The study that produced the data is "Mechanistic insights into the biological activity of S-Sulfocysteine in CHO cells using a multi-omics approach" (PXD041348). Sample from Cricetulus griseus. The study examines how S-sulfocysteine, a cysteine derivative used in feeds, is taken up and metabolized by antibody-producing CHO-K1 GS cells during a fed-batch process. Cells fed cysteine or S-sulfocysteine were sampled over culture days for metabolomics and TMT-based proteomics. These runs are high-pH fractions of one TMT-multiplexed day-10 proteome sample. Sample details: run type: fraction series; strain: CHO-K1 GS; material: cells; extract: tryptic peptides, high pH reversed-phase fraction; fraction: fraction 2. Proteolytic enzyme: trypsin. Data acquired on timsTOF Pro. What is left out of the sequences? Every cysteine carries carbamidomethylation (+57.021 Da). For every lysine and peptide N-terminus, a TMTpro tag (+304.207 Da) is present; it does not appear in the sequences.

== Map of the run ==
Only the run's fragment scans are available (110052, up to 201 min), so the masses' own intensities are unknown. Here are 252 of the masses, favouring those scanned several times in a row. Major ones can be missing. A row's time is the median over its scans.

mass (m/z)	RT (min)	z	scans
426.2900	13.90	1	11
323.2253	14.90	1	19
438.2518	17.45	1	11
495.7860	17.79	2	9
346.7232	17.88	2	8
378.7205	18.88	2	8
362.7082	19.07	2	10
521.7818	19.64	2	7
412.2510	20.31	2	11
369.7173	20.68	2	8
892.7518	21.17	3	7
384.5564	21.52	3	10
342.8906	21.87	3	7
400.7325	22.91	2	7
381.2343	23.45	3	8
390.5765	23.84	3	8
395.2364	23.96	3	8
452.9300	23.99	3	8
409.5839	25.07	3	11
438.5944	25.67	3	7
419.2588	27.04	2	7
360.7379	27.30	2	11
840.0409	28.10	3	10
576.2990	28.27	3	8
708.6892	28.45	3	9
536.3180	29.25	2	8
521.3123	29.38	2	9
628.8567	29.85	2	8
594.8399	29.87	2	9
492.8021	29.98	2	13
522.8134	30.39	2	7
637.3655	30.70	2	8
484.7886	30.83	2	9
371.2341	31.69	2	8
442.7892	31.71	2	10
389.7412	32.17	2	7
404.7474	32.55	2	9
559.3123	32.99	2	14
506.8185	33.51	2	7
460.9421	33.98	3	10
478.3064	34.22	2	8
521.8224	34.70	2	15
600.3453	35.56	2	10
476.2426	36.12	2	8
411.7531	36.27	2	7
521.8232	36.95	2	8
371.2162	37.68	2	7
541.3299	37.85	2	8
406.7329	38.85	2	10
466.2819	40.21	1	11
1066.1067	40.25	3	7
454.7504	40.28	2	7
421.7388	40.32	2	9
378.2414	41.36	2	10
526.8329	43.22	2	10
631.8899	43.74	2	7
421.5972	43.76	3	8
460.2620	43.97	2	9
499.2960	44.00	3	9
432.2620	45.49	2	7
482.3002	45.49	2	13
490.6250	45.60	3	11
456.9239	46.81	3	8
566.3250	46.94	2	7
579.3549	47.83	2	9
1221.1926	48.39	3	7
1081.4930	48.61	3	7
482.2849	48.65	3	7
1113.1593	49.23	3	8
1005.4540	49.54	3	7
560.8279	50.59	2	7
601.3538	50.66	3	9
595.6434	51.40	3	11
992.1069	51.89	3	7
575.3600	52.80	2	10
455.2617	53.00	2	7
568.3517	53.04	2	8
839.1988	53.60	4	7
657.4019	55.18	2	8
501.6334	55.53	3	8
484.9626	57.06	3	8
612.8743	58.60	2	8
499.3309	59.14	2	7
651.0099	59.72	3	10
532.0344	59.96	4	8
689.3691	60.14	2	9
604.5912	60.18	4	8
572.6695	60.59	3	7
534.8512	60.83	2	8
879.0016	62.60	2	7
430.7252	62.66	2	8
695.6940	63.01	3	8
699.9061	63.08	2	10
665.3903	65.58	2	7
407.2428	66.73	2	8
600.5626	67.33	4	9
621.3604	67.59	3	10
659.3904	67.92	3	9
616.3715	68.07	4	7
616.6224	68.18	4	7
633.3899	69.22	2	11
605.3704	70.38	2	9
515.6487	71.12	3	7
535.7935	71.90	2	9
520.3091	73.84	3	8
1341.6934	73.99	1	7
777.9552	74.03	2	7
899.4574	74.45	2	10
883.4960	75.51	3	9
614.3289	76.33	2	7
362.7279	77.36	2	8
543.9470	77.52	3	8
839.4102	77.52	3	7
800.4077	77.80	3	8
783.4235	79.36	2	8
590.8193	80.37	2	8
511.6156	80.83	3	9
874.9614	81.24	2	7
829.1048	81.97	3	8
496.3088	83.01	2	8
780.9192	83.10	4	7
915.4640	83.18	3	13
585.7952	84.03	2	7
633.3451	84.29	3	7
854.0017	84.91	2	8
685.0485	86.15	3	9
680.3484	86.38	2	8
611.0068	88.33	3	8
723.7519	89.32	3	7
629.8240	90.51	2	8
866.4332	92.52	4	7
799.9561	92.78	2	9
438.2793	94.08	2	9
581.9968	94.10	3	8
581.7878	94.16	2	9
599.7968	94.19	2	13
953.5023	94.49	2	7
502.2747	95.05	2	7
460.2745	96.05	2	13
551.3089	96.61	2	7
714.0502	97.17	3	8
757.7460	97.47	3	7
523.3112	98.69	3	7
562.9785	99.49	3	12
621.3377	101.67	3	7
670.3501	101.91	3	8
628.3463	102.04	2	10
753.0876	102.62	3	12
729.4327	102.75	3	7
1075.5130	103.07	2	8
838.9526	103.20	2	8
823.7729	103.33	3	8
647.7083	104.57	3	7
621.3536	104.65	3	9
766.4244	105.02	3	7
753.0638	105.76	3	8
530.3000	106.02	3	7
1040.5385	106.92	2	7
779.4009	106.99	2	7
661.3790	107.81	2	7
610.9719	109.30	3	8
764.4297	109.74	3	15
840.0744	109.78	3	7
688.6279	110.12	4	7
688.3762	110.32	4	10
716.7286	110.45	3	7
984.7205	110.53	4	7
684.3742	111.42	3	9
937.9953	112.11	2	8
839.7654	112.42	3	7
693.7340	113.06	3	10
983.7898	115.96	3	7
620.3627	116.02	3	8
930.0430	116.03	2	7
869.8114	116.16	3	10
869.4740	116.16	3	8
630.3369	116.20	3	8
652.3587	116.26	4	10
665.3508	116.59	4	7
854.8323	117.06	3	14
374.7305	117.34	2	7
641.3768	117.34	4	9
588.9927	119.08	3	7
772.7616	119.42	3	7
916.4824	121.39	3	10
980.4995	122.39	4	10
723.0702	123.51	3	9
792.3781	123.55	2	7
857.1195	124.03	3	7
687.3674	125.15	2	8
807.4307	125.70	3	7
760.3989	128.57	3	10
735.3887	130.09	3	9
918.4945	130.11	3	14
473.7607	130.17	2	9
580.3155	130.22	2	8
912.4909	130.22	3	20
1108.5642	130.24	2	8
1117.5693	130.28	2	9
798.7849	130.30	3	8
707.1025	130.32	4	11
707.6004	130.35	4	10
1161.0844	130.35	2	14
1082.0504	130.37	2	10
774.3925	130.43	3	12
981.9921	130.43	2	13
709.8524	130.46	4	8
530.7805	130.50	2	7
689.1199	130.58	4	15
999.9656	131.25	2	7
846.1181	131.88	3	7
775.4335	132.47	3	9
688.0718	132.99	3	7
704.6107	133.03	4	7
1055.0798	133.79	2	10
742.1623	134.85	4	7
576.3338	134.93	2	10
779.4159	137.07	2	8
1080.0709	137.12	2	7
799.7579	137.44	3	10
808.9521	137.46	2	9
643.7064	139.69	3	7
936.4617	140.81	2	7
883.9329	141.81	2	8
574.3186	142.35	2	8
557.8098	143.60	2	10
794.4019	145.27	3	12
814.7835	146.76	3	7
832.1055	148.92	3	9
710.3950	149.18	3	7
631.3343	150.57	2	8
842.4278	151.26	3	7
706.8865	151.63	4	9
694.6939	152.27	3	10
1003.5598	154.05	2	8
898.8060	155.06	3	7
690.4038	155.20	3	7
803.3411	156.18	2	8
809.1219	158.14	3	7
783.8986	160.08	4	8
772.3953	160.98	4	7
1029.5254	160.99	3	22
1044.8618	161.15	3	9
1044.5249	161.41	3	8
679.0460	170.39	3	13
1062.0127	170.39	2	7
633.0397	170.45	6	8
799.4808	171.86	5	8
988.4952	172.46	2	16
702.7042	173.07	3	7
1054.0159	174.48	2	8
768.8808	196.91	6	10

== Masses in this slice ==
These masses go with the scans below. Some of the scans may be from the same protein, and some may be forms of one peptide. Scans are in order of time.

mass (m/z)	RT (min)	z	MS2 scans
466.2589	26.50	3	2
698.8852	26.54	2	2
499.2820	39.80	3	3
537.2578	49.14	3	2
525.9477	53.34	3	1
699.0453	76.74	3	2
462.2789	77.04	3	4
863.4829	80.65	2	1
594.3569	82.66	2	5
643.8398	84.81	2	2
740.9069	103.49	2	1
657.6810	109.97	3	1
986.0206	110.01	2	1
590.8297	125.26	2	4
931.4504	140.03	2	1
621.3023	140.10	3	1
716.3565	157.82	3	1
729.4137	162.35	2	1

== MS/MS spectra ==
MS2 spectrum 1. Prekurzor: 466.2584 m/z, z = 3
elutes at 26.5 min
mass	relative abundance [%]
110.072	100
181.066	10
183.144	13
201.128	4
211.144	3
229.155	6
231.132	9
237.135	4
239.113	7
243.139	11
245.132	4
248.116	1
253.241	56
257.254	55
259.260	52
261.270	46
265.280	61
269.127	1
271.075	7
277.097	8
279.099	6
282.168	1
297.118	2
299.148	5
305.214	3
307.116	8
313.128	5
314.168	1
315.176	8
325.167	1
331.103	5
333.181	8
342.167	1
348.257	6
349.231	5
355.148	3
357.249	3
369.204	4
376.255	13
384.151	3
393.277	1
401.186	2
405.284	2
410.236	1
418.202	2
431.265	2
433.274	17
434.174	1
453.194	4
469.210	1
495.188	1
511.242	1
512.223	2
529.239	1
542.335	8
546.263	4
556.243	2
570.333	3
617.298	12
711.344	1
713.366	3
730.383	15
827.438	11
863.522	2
Candidate peptides:
#1 AGHPLAQNER	almost certain
From: Sorting nexin-12 isoform X1 (Snx12, A0A9J7GIA3)
Interpreted peaks:
418.20,y3
546.26,y4
617.30,y5
730.38,y6
827.44,y7
376.26,b1
433.27,b2
570.33,b3
529.24,y4-NH3
713.37,y6-NH3
348.26,a1
405.28,a2
542.34,a3
110.07,imm. H
305.21,whole tag

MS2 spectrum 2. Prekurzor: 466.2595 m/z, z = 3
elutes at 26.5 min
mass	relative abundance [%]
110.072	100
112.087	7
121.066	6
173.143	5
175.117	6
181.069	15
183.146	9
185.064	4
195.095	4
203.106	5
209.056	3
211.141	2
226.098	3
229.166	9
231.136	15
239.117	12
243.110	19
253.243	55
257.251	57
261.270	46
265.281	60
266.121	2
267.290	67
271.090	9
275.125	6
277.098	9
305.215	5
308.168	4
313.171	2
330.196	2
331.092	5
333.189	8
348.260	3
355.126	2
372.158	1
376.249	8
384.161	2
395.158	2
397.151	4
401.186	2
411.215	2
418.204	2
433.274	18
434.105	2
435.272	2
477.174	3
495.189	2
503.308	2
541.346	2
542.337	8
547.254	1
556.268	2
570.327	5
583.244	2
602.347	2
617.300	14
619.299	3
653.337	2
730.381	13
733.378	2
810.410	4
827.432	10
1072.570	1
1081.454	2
The same precursor as scan 1 and at about the same time. Shared peaks include that scan's b1, b2, b3, y3, y5, y6 and y7.
Candidate peptides:
#1 AGHPLAQNER	more likely than not
From: Sorting nexin-12 isoform X1 (Snx12, A0A9J7GIA3), if the peptide is right
Interpreted peaks:
175.12,y1
418.20,y3
617.30,y5
730.38,y6
827.43,y7
376.25,b1
433.27,b2
570.33,b3
810.41,y7-NH3
348.26,a1
542.34,a3
110.07,imm. H
112.09,imm. R-NH3
305.22,whole tag

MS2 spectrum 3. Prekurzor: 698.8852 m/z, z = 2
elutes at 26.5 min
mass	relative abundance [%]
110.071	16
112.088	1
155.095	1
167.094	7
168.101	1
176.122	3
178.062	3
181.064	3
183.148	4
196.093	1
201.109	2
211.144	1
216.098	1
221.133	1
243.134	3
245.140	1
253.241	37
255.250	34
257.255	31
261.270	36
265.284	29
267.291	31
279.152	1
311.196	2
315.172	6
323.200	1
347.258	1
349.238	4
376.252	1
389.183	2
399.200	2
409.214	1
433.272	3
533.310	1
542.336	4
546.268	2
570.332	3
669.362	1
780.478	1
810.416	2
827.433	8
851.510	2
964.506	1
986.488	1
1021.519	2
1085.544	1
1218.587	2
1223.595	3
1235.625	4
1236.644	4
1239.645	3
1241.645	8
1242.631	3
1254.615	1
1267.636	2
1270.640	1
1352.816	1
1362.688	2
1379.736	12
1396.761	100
Same neutral mass as scan 1, in a different charge state and at about the same time. Shared peaks include scan 1's b1, b2, b3, y4 and y7.
Candidate peptides:
#1 AGHPLAQNER	more likely than not
From: Sorting nexin-12 isoform X1 (Snx12, A0A9J7GIA3), if the peptide is right
Interpreted peaks:
546.27,y4
827.43,y7
964.51,y8
1021.52,y9
376.25,b1
433.27,b2
570.33,b3
780.48,b5
851.51,b6
810.42,y7-NH3
542.34,a3
1396.76,p
110.07,imm. H
112.09,imm. R-NH3

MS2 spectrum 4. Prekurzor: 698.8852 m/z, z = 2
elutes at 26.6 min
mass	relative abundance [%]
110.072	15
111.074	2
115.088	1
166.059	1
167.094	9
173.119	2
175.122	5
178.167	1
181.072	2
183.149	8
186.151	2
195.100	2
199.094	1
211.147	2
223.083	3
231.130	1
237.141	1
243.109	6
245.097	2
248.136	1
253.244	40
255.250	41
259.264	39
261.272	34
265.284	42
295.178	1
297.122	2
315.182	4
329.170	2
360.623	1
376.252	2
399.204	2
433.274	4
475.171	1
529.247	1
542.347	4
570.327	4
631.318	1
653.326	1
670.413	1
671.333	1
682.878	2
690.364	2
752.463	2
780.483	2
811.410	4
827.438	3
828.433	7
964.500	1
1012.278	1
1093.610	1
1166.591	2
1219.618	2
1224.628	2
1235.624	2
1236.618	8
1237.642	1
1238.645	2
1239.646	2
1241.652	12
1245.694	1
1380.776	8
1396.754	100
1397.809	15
Same neutral mass as scan 1, at another charge and at about the same time. Recurring here: that scan's b1, b2, b3 and y7.
Candidate peptides:
#1 AGHPLAQNER	more likely than not
From: Sorting nexin-12 isoform X1 (Snx12, A0A9J7GIA3), if the peptide is right
Interpreted peaks:
175.12,y1
827.44,y7
964.50,y8
376.25,b1
433.27,b2
570.33,b3
1093.61,b8
110.07,imm. H
111.07,imm. H+i

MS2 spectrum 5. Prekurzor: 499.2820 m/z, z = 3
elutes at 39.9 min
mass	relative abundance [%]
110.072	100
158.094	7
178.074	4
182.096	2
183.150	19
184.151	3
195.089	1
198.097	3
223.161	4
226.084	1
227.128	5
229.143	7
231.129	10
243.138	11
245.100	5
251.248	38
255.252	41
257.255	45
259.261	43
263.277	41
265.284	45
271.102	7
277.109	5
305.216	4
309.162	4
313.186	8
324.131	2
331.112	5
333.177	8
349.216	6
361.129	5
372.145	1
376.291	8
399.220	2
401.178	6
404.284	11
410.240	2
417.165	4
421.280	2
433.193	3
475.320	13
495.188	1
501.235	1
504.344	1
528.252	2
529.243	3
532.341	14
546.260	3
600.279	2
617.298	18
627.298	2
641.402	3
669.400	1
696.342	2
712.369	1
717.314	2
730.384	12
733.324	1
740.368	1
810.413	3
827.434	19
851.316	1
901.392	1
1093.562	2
Against scan 1, this peptide measures about 99.07 Da heavier. Shared peaks include scan 1's y4, y5, y6 and y7. Moved by the same mass: that scan's b1 to 475.32 (b2 here), b2 to 532.34 (b3 here), b3 to 669.40 (b4 here).
Candidate peptides:
#1 VAGHPLAQNER	almost certain
From: a variant or close relative of Sorting nexin-12 isoform X1 (Snx12, A0A9J7GIA3)
Interpreted peaks:
546.26,y4
617.30,y5
730.38,y6
827.43,y7
404.28,b1
475.32,b2
532.34,b3
669.40,b4
158.09,y1-NH3
401.18,y3-NH3
528.25,y4-H2O
529.24,y4-NH3
600.28,y5-NH3
712.37,y6-H2O
810.41,y7-NH3
376.29,a1
504.34,a3
641.40,a4
313.19,int. LAQ
410.24,int. PLAQ
110.07,imm. H
305.22,whole tag

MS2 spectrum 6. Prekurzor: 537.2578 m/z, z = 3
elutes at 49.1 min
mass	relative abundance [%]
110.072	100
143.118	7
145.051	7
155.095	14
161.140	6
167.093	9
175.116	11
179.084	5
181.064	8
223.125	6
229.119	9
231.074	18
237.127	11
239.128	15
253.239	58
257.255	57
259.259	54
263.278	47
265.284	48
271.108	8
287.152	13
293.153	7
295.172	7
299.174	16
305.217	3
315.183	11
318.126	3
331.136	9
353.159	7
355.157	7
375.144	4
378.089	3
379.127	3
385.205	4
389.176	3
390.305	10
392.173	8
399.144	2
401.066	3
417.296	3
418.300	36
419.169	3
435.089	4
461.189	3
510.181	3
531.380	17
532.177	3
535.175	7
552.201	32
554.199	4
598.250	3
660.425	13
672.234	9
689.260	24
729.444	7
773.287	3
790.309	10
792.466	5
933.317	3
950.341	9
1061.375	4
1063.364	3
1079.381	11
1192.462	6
Candidate peptides:
#1 IIECTHCGCR	almost certain
From: Protein BUD31 homolog (Bud31, G3I387)
Interpreted peaks:
175.12,y1
392.17,y3
552.20,y4
689.26,y5
790.31,y6
950.34,y7
1079.38,y8
1192.46,y9
418.30,b1
531.38,b2
660.43,b3
318.13,y2-NH3
375.14,y3-NH3
535.18,y4-NH3
672.23,y5-NH3
773.29,y6-NH3
933.32,y7-NH3
1061.38,y8-H2O
390.31,a1
378.09,int. CGC
399.14,int. CTH
110.07,imm. H
305.22,whole tag

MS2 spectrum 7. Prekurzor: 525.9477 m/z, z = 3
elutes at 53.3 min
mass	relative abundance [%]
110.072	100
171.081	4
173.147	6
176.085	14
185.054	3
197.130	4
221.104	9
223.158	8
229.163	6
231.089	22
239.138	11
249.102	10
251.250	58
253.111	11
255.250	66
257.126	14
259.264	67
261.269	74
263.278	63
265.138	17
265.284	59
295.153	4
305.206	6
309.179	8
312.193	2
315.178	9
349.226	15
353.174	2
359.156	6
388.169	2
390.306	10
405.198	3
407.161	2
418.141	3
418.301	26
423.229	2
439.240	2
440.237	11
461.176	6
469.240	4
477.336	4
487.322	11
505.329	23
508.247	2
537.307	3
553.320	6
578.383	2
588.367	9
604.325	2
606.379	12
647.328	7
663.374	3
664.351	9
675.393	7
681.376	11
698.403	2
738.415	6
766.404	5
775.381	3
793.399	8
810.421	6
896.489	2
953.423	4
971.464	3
Candidate peptides:
#1 LSTCEQLQHR	almost certain
From: Phosphatidylinositol glycan anchor biosynthesis, class Q (Pigq, A0A8C2MQB2)
Interpreted peaks:
440.24,y3
553.32,y4
681.38,y5
810.42,y6
418.30,b1
505.33,b2
606.38,b3
766.40,b4
295.15,y2-NH3
664.35,y5-NH3
793.40,y6-NH3
953.42,y7-NH3
487.32,b2-H2O
588.37,b3-H2O
390.31,a1
477.34,a2
578.38,a3
738.42,a4
418.14,int. CEQ
110.07,imm. H

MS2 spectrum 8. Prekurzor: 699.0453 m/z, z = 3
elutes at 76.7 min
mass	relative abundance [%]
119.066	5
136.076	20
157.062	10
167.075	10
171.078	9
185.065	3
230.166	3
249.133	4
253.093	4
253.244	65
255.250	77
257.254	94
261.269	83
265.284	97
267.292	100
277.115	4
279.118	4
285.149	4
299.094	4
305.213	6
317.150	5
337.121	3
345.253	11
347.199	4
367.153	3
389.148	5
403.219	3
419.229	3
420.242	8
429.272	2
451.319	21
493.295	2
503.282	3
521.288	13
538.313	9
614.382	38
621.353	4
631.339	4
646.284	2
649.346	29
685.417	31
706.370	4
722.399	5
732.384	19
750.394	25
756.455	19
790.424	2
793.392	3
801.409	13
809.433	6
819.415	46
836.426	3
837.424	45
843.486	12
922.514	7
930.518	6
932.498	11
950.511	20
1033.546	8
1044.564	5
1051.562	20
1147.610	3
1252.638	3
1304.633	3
Candidate peptides:
#1 DTQTSITNSSAAYK	almost certain
From: Signal recognition particle receptor subunit beta (LOC100767241, A0A9J7JXU9)
Interpreted peaks:
451.32,y1
614.38,y2
685.42,y3
756.46,y4
843.49,y5
930.52,y6
1044.56,y7
420.24,b1
521.29,b2
649.35,b3
750.39,b4
837.42,b5
950.51,b6
1051.56,b7
1252.64,b9
503.28,b2-H2O
631.34,b3-H2O
732.38,b4-H2O
819.42,b5-H2O
932.50,b6-H2O
1033.55,b7-H2O
493.30,a2
621.35,a3
722.40,a4
809.43,a5
922.51,a6
403.22,int. TSIT
136.08,imm. Y
305.21,whole tag

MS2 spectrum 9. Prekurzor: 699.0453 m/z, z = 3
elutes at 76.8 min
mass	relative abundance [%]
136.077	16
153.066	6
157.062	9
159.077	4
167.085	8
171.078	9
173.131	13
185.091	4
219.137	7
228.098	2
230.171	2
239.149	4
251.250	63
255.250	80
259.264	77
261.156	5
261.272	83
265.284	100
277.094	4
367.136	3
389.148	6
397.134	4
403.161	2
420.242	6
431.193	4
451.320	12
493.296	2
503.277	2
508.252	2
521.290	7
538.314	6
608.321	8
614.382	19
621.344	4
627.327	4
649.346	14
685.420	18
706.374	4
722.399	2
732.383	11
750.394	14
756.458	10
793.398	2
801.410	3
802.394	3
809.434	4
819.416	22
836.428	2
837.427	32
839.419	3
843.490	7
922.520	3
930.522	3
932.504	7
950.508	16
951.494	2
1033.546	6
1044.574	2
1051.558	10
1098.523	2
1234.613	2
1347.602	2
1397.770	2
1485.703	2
Same precursor as scan 8 and at about the same time. Shared peaks include scan 8's b7, y1, y2, y3, y4, y5, y6 and y7.
Candidate peptides:
#1 DTQTSITNSSAAYK	almost certain
From: Signal recognition particle receptor subunit beta (LOC100767241, A0A9J7JXU9)
Interpreted peaks:
451.32,y1
614.38,y2
685.42,y3
756.46,y4
843.49,y5
930.52,y6
1044.57,y7
420.24,b1
521.29,b2
649.35,b3
750.39,b4
837.43,b5
950.51,b6
1051.56,b7
503.28,b2-H2O
732.38,b4-H2O
819.42,b5-H2O
932.50,b6-H2O
1033.55,b7-H2O
1234.61,b9-H2O
493.30,a2
722.40,a4
809.43,a5
922.52,a6
136.08,imm. Y

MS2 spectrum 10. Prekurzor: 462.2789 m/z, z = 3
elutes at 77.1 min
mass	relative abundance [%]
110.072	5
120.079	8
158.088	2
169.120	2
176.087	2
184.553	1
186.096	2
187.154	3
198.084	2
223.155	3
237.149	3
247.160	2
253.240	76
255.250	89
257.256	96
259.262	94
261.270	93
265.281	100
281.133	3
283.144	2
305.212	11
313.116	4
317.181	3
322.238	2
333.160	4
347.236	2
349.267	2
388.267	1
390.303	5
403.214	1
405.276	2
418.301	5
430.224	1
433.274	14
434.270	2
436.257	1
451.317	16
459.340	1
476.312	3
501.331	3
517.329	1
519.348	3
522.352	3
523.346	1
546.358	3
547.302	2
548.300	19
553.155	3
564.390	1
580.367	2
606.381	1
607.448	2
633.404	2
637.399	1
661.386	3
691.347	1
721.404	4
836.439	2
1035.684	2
Candidate peptides:
#1 QDIAMAK	more likely than not
From: Signal recognition particle receptor subunit beta (LOC100767241, A0A9J7JXU9), if the peptide is right
Interpreted peaks:
451.32,y1
522.35,y2
433.27,b1
548.30,b2
661.39,b3
405.28,a1
305.21,whole tag

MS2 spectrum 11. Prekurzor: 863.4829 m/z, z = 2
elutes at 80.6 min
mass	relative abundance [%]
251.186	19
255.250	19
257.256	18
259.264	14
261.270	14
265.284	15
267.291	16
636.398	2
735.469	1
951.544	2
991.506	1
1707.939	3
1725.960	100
Candidate peptides:
#1 DNQLSEVANK	highly likely
From: Nucleolar and coiled-body phosphoprotein 1-like isoform 1 (H671_3g10210, A0A061I786)
Interpreted peaks:
636.40,y3
735.47,y4
951.54,y6
991.51,b6
1725.96,p

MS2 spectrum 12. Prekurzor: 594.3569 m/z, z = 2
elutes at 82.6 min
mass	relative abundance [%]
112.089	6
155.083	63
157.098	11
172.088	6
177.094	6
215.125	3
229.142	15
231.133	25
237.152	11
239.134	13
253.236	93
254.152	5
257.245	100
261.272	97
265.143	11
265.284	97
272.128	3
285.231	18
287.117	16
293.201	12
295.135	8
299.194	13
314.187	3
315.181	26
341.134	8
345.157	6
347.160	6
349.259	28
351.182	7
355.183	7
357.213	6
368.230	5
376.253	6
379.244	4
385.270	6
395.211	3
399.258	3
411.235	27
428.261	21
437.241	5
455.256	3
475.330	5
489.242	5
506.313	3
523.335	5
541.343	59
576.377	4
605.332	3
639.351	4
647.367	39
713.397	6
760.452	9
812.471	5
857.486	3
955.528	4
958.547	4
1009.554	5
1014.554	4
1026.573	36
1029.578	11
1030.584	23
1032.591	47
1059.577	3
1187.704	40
Candidate peptides:
#1 AVGDIPGVR	highly likely
From: Small ribosomal subunit protein uS12 (Rps23, G3HIY3)
Interpreted peaks:
428.26,y4
541.34,y5
713.40,y7
812.47,y8
376.25,b1
647.37,b4
760.45,b5
314.19,y3-NH3
411.24,y4-NH3
639.35,y6-NH3
1187.70,p

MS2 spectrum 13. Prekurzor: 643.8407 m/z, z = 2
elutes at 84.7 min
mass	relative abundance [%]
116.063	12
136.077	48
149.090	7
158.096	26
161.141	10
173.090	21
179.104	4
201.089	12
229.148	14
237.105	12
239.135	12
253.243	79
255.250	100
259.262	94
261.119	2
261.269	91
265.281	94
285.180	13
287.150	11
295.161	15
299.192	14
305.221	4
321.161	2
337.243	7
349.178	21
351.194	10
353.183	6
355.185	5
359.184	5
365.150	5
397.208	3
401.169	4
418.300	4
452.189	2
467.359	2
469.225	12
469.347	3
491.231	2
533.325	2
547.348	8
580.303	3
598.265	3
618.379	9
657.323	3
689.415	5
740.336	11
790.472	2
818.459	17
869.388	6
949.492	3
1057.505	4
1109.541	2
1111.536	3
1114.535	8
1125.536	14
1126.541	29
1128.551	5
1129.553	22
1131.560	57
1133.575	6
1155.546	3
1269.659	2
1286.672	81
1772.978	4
Candidate peptides:
#1 LEAAEMYR	highly likely
From: Uridine 5'-monophosphate synthase (Umps, G3GSP0)
Interpreted peaks:
469.23,y3
598.27,y4
740.34,y6
869.39,y7
418.30,b1
547.35,b2
618.38,b3
689.42,b4
818.46,b5
949.49,b6
321.16,y2-NH3
452.19,y3-NH3
1286.67,p
136.08,imm. Y

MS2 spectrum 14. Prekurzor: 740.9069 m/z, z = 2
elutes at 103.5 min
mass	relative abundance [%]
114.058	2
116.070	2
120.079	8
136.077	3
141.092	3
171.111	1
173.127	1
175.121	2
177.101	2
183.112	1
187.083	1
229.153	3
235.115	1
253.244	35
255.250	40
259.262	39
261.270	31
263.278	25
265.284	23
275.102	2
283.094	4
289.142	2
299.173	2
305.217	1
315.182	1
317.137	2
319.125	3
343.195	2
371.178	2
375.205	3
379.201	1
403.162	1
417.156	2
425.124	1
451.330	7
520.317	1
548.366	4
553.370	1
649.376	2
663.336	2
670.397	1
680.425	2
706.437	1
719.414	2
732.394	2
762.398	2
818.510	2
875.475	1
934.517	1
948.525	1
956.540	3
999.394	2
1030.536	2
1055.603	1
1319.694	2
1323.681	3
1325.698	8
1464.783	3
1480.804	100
Candidate peptides:
#1 NDEVLVAGFGR	less likely
From: Small ribosomal subunit protein uS12 (Rps23, G3HIY3), if the peptide is right
Interpreted peaks:
175.12,y1
719.41,y7
663.34,b3
762.40,b4
875.48,b5
956.54,b6-H2O
732.39,p-NH3^2
1480.80,p
120.08,imm. F
305.22,whole tag

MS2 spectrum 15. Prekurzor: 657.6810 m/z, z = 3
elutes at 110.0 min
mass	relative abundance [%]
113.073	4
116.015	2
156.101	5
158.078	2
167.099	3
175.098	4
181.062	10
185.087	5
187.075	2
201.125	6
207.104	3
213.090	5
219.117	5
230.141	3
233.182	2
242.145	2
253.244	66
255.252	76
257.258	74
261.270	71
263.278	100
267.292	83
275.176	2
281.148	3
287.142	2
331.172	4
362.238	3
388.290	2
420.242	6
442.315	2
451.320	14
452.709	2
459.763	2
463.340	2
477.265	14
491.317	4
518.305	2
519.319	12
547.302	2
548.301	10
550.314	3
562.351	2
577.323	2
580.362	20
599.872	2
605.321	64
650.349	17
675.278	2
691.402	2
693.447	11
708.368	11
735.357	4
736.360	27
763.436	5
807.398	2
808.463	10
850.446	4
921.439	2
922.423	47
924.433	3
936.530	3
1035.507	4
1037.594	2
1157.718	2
Candidate peptides:
#1 GDAGMADIQDLEK	almost certain
From: Signal recognition particle receptor subunit beta (LOC100767241, A0A9J7JXU9)
Interpreted peaks:
451.32,y1
580.36,y2
693.45,y3
936.53,y5
362.24,b1
477.27,b2
548.30,b3
605.32,b4
736.36,b5
807.40,b6
922.42,b7
1035.51,b8
562.35,y2-H2O
459.76,y5-H2O^2
577.32,a4
708.37,a5

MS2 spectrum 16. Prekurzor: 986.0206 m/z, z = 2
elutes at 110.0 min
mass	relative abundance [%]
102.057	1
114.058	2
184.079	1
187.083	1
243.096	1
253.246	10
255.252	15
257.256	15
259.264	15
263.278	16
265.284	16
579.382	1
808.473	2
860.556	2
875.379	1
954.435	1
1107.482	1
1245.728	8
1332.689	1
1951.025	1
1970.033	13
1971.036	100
Candidate peptides:
#1 GDAGMADIQDLEK	about even
From: Signal recognition particle receptor subunit beta (LOC100767241, A0A9J7JXU9), if the peptide is right
Interpreted peaks:
808.47,y4
1971.04,p

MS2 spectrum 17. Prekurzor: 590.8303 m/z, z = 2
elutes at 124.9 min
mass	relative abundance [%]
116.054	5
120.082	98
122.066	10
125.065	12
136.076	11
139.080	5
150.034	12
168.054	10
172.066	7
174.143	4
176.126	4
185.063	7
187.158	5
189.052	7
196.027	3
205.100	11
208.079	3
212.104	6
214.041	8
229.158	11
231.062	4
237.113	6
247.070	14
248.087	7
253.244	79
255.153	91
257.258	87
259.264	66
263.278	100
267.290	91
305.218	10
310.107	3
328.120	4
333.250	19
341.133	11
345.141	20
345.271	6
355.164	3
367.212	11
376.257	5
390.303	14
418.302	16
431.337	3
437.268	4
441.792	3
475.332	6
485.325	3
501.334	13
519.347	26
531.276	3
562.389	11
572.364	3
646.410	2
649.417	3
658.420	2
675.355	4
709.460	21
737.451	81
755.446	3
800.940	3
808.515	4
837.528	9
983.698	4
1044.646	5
Candidate peptides:
#1 ITAFVPND	almost certain
From: Small ribosomal subunit protein uS12 (Rps23, G3HIY3)
Interpreted peaks:
248.09,y2
345.14,y3
418.30,b1
519.35,b2
737.45,b4
231.06,y2-NH3
328.12,y3-NH3
501.33,b2-H2O
572.36,b3-H2O
390.30,a1
562.39,a3
709.46,a4
120.08,imm. F

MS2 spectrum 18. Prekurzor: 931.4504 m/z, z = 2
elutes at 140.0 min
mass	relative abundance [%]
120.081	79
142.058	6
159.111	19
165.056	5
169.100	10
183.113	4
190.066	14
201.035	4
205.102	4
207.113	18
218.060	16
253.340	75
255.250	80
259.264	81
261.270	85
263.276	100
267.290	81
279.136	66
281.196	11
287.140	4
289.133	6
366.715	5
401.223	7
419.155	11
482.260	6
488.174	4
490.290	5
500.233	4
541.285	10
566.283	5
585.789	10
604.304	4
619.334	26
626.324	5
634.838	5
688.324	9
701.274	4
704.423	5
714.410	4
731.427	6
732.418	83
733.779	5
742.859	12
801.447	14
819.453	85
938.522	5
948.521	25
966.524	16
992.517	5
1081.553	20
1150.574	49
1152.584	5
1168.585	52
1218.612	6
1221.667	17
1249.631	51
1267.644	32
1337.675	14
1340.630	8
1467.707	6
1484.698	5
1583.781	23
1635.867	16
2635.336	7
Candidate peptides:
#1 NAEISFDSVCGVPY	almost certain
From: Uridine 5'-monophosphate synthase (Umps, G3GSP0)
Interpreted peaks:
279.14,y2
490.29,b2
619.33,b3
732.42,b4
819.45,b5
966.52,b6
1081.55,b7
1168.59,b8
1267.64,b9
1484.70,b11
1583.78,b12
714.41,b4-H2O
801.45,b5-H2O
948.52,b6-H2O
1150.57,b8-H2O
1249.63,b9-H2O
704.42,a4
938.52,a6
190.07,int. CG-CO
218.06,int. CG
120.08,imm. F

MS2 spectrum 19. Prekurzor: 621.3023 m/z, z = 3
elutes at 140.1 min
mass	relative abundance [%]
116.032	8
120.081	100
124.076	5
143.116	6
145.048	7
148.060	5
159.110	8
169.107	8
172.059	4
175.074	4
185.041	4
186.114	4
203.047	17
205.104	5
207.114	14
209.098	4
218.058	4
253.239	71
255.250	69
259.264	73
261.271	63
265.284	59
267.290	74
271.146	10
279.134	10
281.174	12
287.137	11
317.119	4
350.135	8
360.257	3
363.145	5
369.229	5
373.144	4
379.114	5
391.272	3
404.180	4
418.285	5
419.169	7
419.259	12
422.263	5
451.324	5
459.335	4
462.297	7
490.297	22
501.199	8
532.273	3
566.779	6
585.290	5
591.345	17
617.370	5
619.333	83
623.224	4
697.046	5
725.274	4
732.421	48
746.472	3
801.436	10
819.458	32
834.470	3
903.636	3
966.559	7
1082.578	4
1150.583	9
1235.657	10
Same neutral mass as scan 18, at another charge and at about the same time. Recurring here: scan 18's b2, b3, b4, b5 and y2.
Candidate peptides:
#1 NAEISFDSVCGVPY	more likely than not
From: Uridine 5'-monophosphate synthase (Umps, G3GSP0), if the peptide is right
Interpreted peaks:
279.13,y2
419.26,b1
490.30,b2
619.33,b3
732.42,b4
819.46,b5
801.44,b5-H2O
1150.58,b8-H2O
462.30,a2
591.35,a3
350.14,int. SFD
120.08,imm. F

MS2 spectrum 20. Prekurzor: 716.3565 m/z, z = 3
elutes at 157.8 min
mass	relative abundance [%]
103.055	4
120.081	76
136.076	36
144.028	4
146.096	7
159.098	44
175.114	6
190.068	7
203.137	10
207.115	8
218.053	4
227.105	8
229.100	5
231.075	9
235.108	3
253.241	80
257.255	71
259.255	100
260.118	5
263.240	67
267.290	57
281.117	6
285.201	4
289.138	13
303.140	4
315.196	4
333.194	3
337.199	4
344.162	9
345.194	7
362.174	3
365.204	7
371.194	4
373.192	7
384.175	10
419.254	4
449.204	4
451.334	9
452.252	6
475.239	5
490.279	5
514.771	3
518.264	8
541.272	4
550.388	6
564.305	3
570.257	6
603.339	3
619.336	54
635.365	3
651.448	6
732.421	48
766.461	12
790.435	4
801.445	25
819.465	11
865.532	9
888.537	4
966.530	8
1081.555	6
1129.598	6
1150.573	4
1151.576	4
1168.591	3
Compared with scan 18, this peptide measures about 285.16 Da heavier. Recurring here: scan 18's b3, b4, b5, b6, b7 and b8. Shifted by that mass: scan 18's y2 to 564.31 (y5 here).
Candidate peptides:
#1 NAEISFDSVCGVPYTAL	almost certain
From: Uridine 5'-monophosphate synthase (Umps, G3GSP0)
Interpreted peaks:
203.14,y2
564.31,y5
419.25,b1
619.34,b3
732.42,b4
819.47,b5
966.53,b6
1081.56,b7
1168.59,b8
801.45,b5-H2O
1150.57,b8-H2O
1151.58,b8-NH3
344.16,int. PYT-H2O
362.17,int. PYT
449.20,int. FDSV
120.08,imm. F
136.08,imm. Y

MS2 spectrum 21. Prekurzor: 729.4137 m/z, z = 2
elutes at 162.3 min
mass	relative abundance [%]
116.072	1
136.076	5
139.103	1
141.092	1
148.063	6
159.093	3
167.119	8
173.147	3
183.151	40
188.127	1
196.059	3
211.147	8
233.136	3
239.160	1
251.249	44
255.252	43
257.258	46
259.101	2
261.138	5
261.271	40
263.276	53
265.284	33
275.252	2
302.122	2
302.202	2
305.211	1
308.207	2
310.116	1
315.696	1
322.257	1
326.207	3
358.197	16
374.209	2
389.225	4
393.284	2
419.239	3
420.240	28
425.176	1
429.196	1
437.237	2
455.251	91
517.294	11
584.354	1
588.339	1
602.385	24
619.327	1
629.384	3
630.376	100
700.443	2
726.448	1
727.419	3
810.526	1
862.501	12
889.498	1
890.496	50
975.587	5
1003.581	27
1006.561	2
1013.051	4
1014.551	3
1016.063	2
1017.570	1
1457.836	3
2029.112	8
Candidate peptides:
#1 DPIPYLPPLE	almost certain
From: U1 small nuclear ribonucleoprotein 70 kDa (Snrnp70, G3HZY5)
Interpreted peaks:
148.06,y1
358.20,y3
455.25,y4
420.24,b1
517.29,b2
630.38,b3
727.42,b4
890.50,b5
1003.58,b6
437.24,y4-H2O
602.39,a3
862.50,a5
975.59,a6
374.21,int. IPY
136.08,imm. Y

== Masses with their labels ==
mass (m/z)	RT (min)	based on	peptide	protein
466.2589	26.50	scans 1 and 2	AGHPLAQNER	Snx12
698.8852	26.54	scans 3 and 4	AGHPLAQNER (uncertain)	Snx12, if the peptide is right
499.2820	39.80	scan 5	VAGHPLAQNER	a variant or close relative of Snx12
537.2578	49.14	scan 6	IIECTHCGCR	Bud31
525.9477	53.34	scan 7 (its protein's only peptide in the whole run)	LSTCEQLQHR	Pigq (rests on one peptide)
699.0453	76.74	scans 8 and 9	DTQTSITNSSAAYK	Signal recognition particle receptor subunit beta (A0A9J7JXU9)
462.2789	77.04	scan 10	QDIAMAK (uncertain)	Signal recognition particle receptor subunit beta (A0A9J7JXU9), if the peptide is right
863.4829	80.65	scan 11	DNQLSEVANK	Nucleolar and coiled-body phosphoprotein 1-like isoform 1 (A0A061I786)
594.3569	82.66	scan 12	AVGDIPGVR	Rps23
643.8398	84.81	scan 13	LEAAEMYR	Umps
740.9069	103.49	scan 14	NDEVLVAGFGR (only a guess)	Rps23, if the peptide is right
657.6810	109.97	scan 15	GDAGMADIQDLEK	Signal recognition particle receptor subunit beta (A0A9J7JXU9)
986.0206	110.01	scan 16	GDAGMADIQDLEK (uncertain)	Signal recognition particle receptor subunit beta (A0A9J7JXU9), if the peptide is right
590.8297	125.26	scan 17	ITAFVPND	Rps23
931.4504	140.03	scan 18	NAEISFDSVCGVPY	Umps
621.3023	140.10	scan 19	NAEISFDSVCGVPY (uncertain)	Umps, if the peptide is right
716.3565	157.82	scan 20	NAEISFDSVCGVPYTAL	Umps
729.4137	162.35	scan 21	DPIPYLPPLE	Snrnp70

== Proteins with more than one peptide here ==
- Scans 1 and 5: 2 peptides of Sorting nexin-12 isoform X1 (Snx12, A0A9J7GIA3) or of its close relatives. Scans 2, 3 and 4 may belong here too.
- Scans 8, 9 and 15: 2 peptides of Signal recognition particle receptor subunit beta (LOC100767241, A0A9J7JXU9). These scans cover residues 800-813 and 962-974 of its 980 residues. Scans 10 and 16 may belong here too.
- Scans 12 and 17: 2 peptides of Small ribosomal subunit protein uS12 (Rps23, G3HIY3). These scans cover residues 81-88 and 111-119 of its 143 residues. Scan 14 may belong here too.
- Scans 13, 18 and 20: 3 peptides of Uridine 5'-monophosphate synthase (Umps, G3GSP0). These scans cover residues 63-79 and 460-467 of its 480 residues. Scan 19 may belong here too.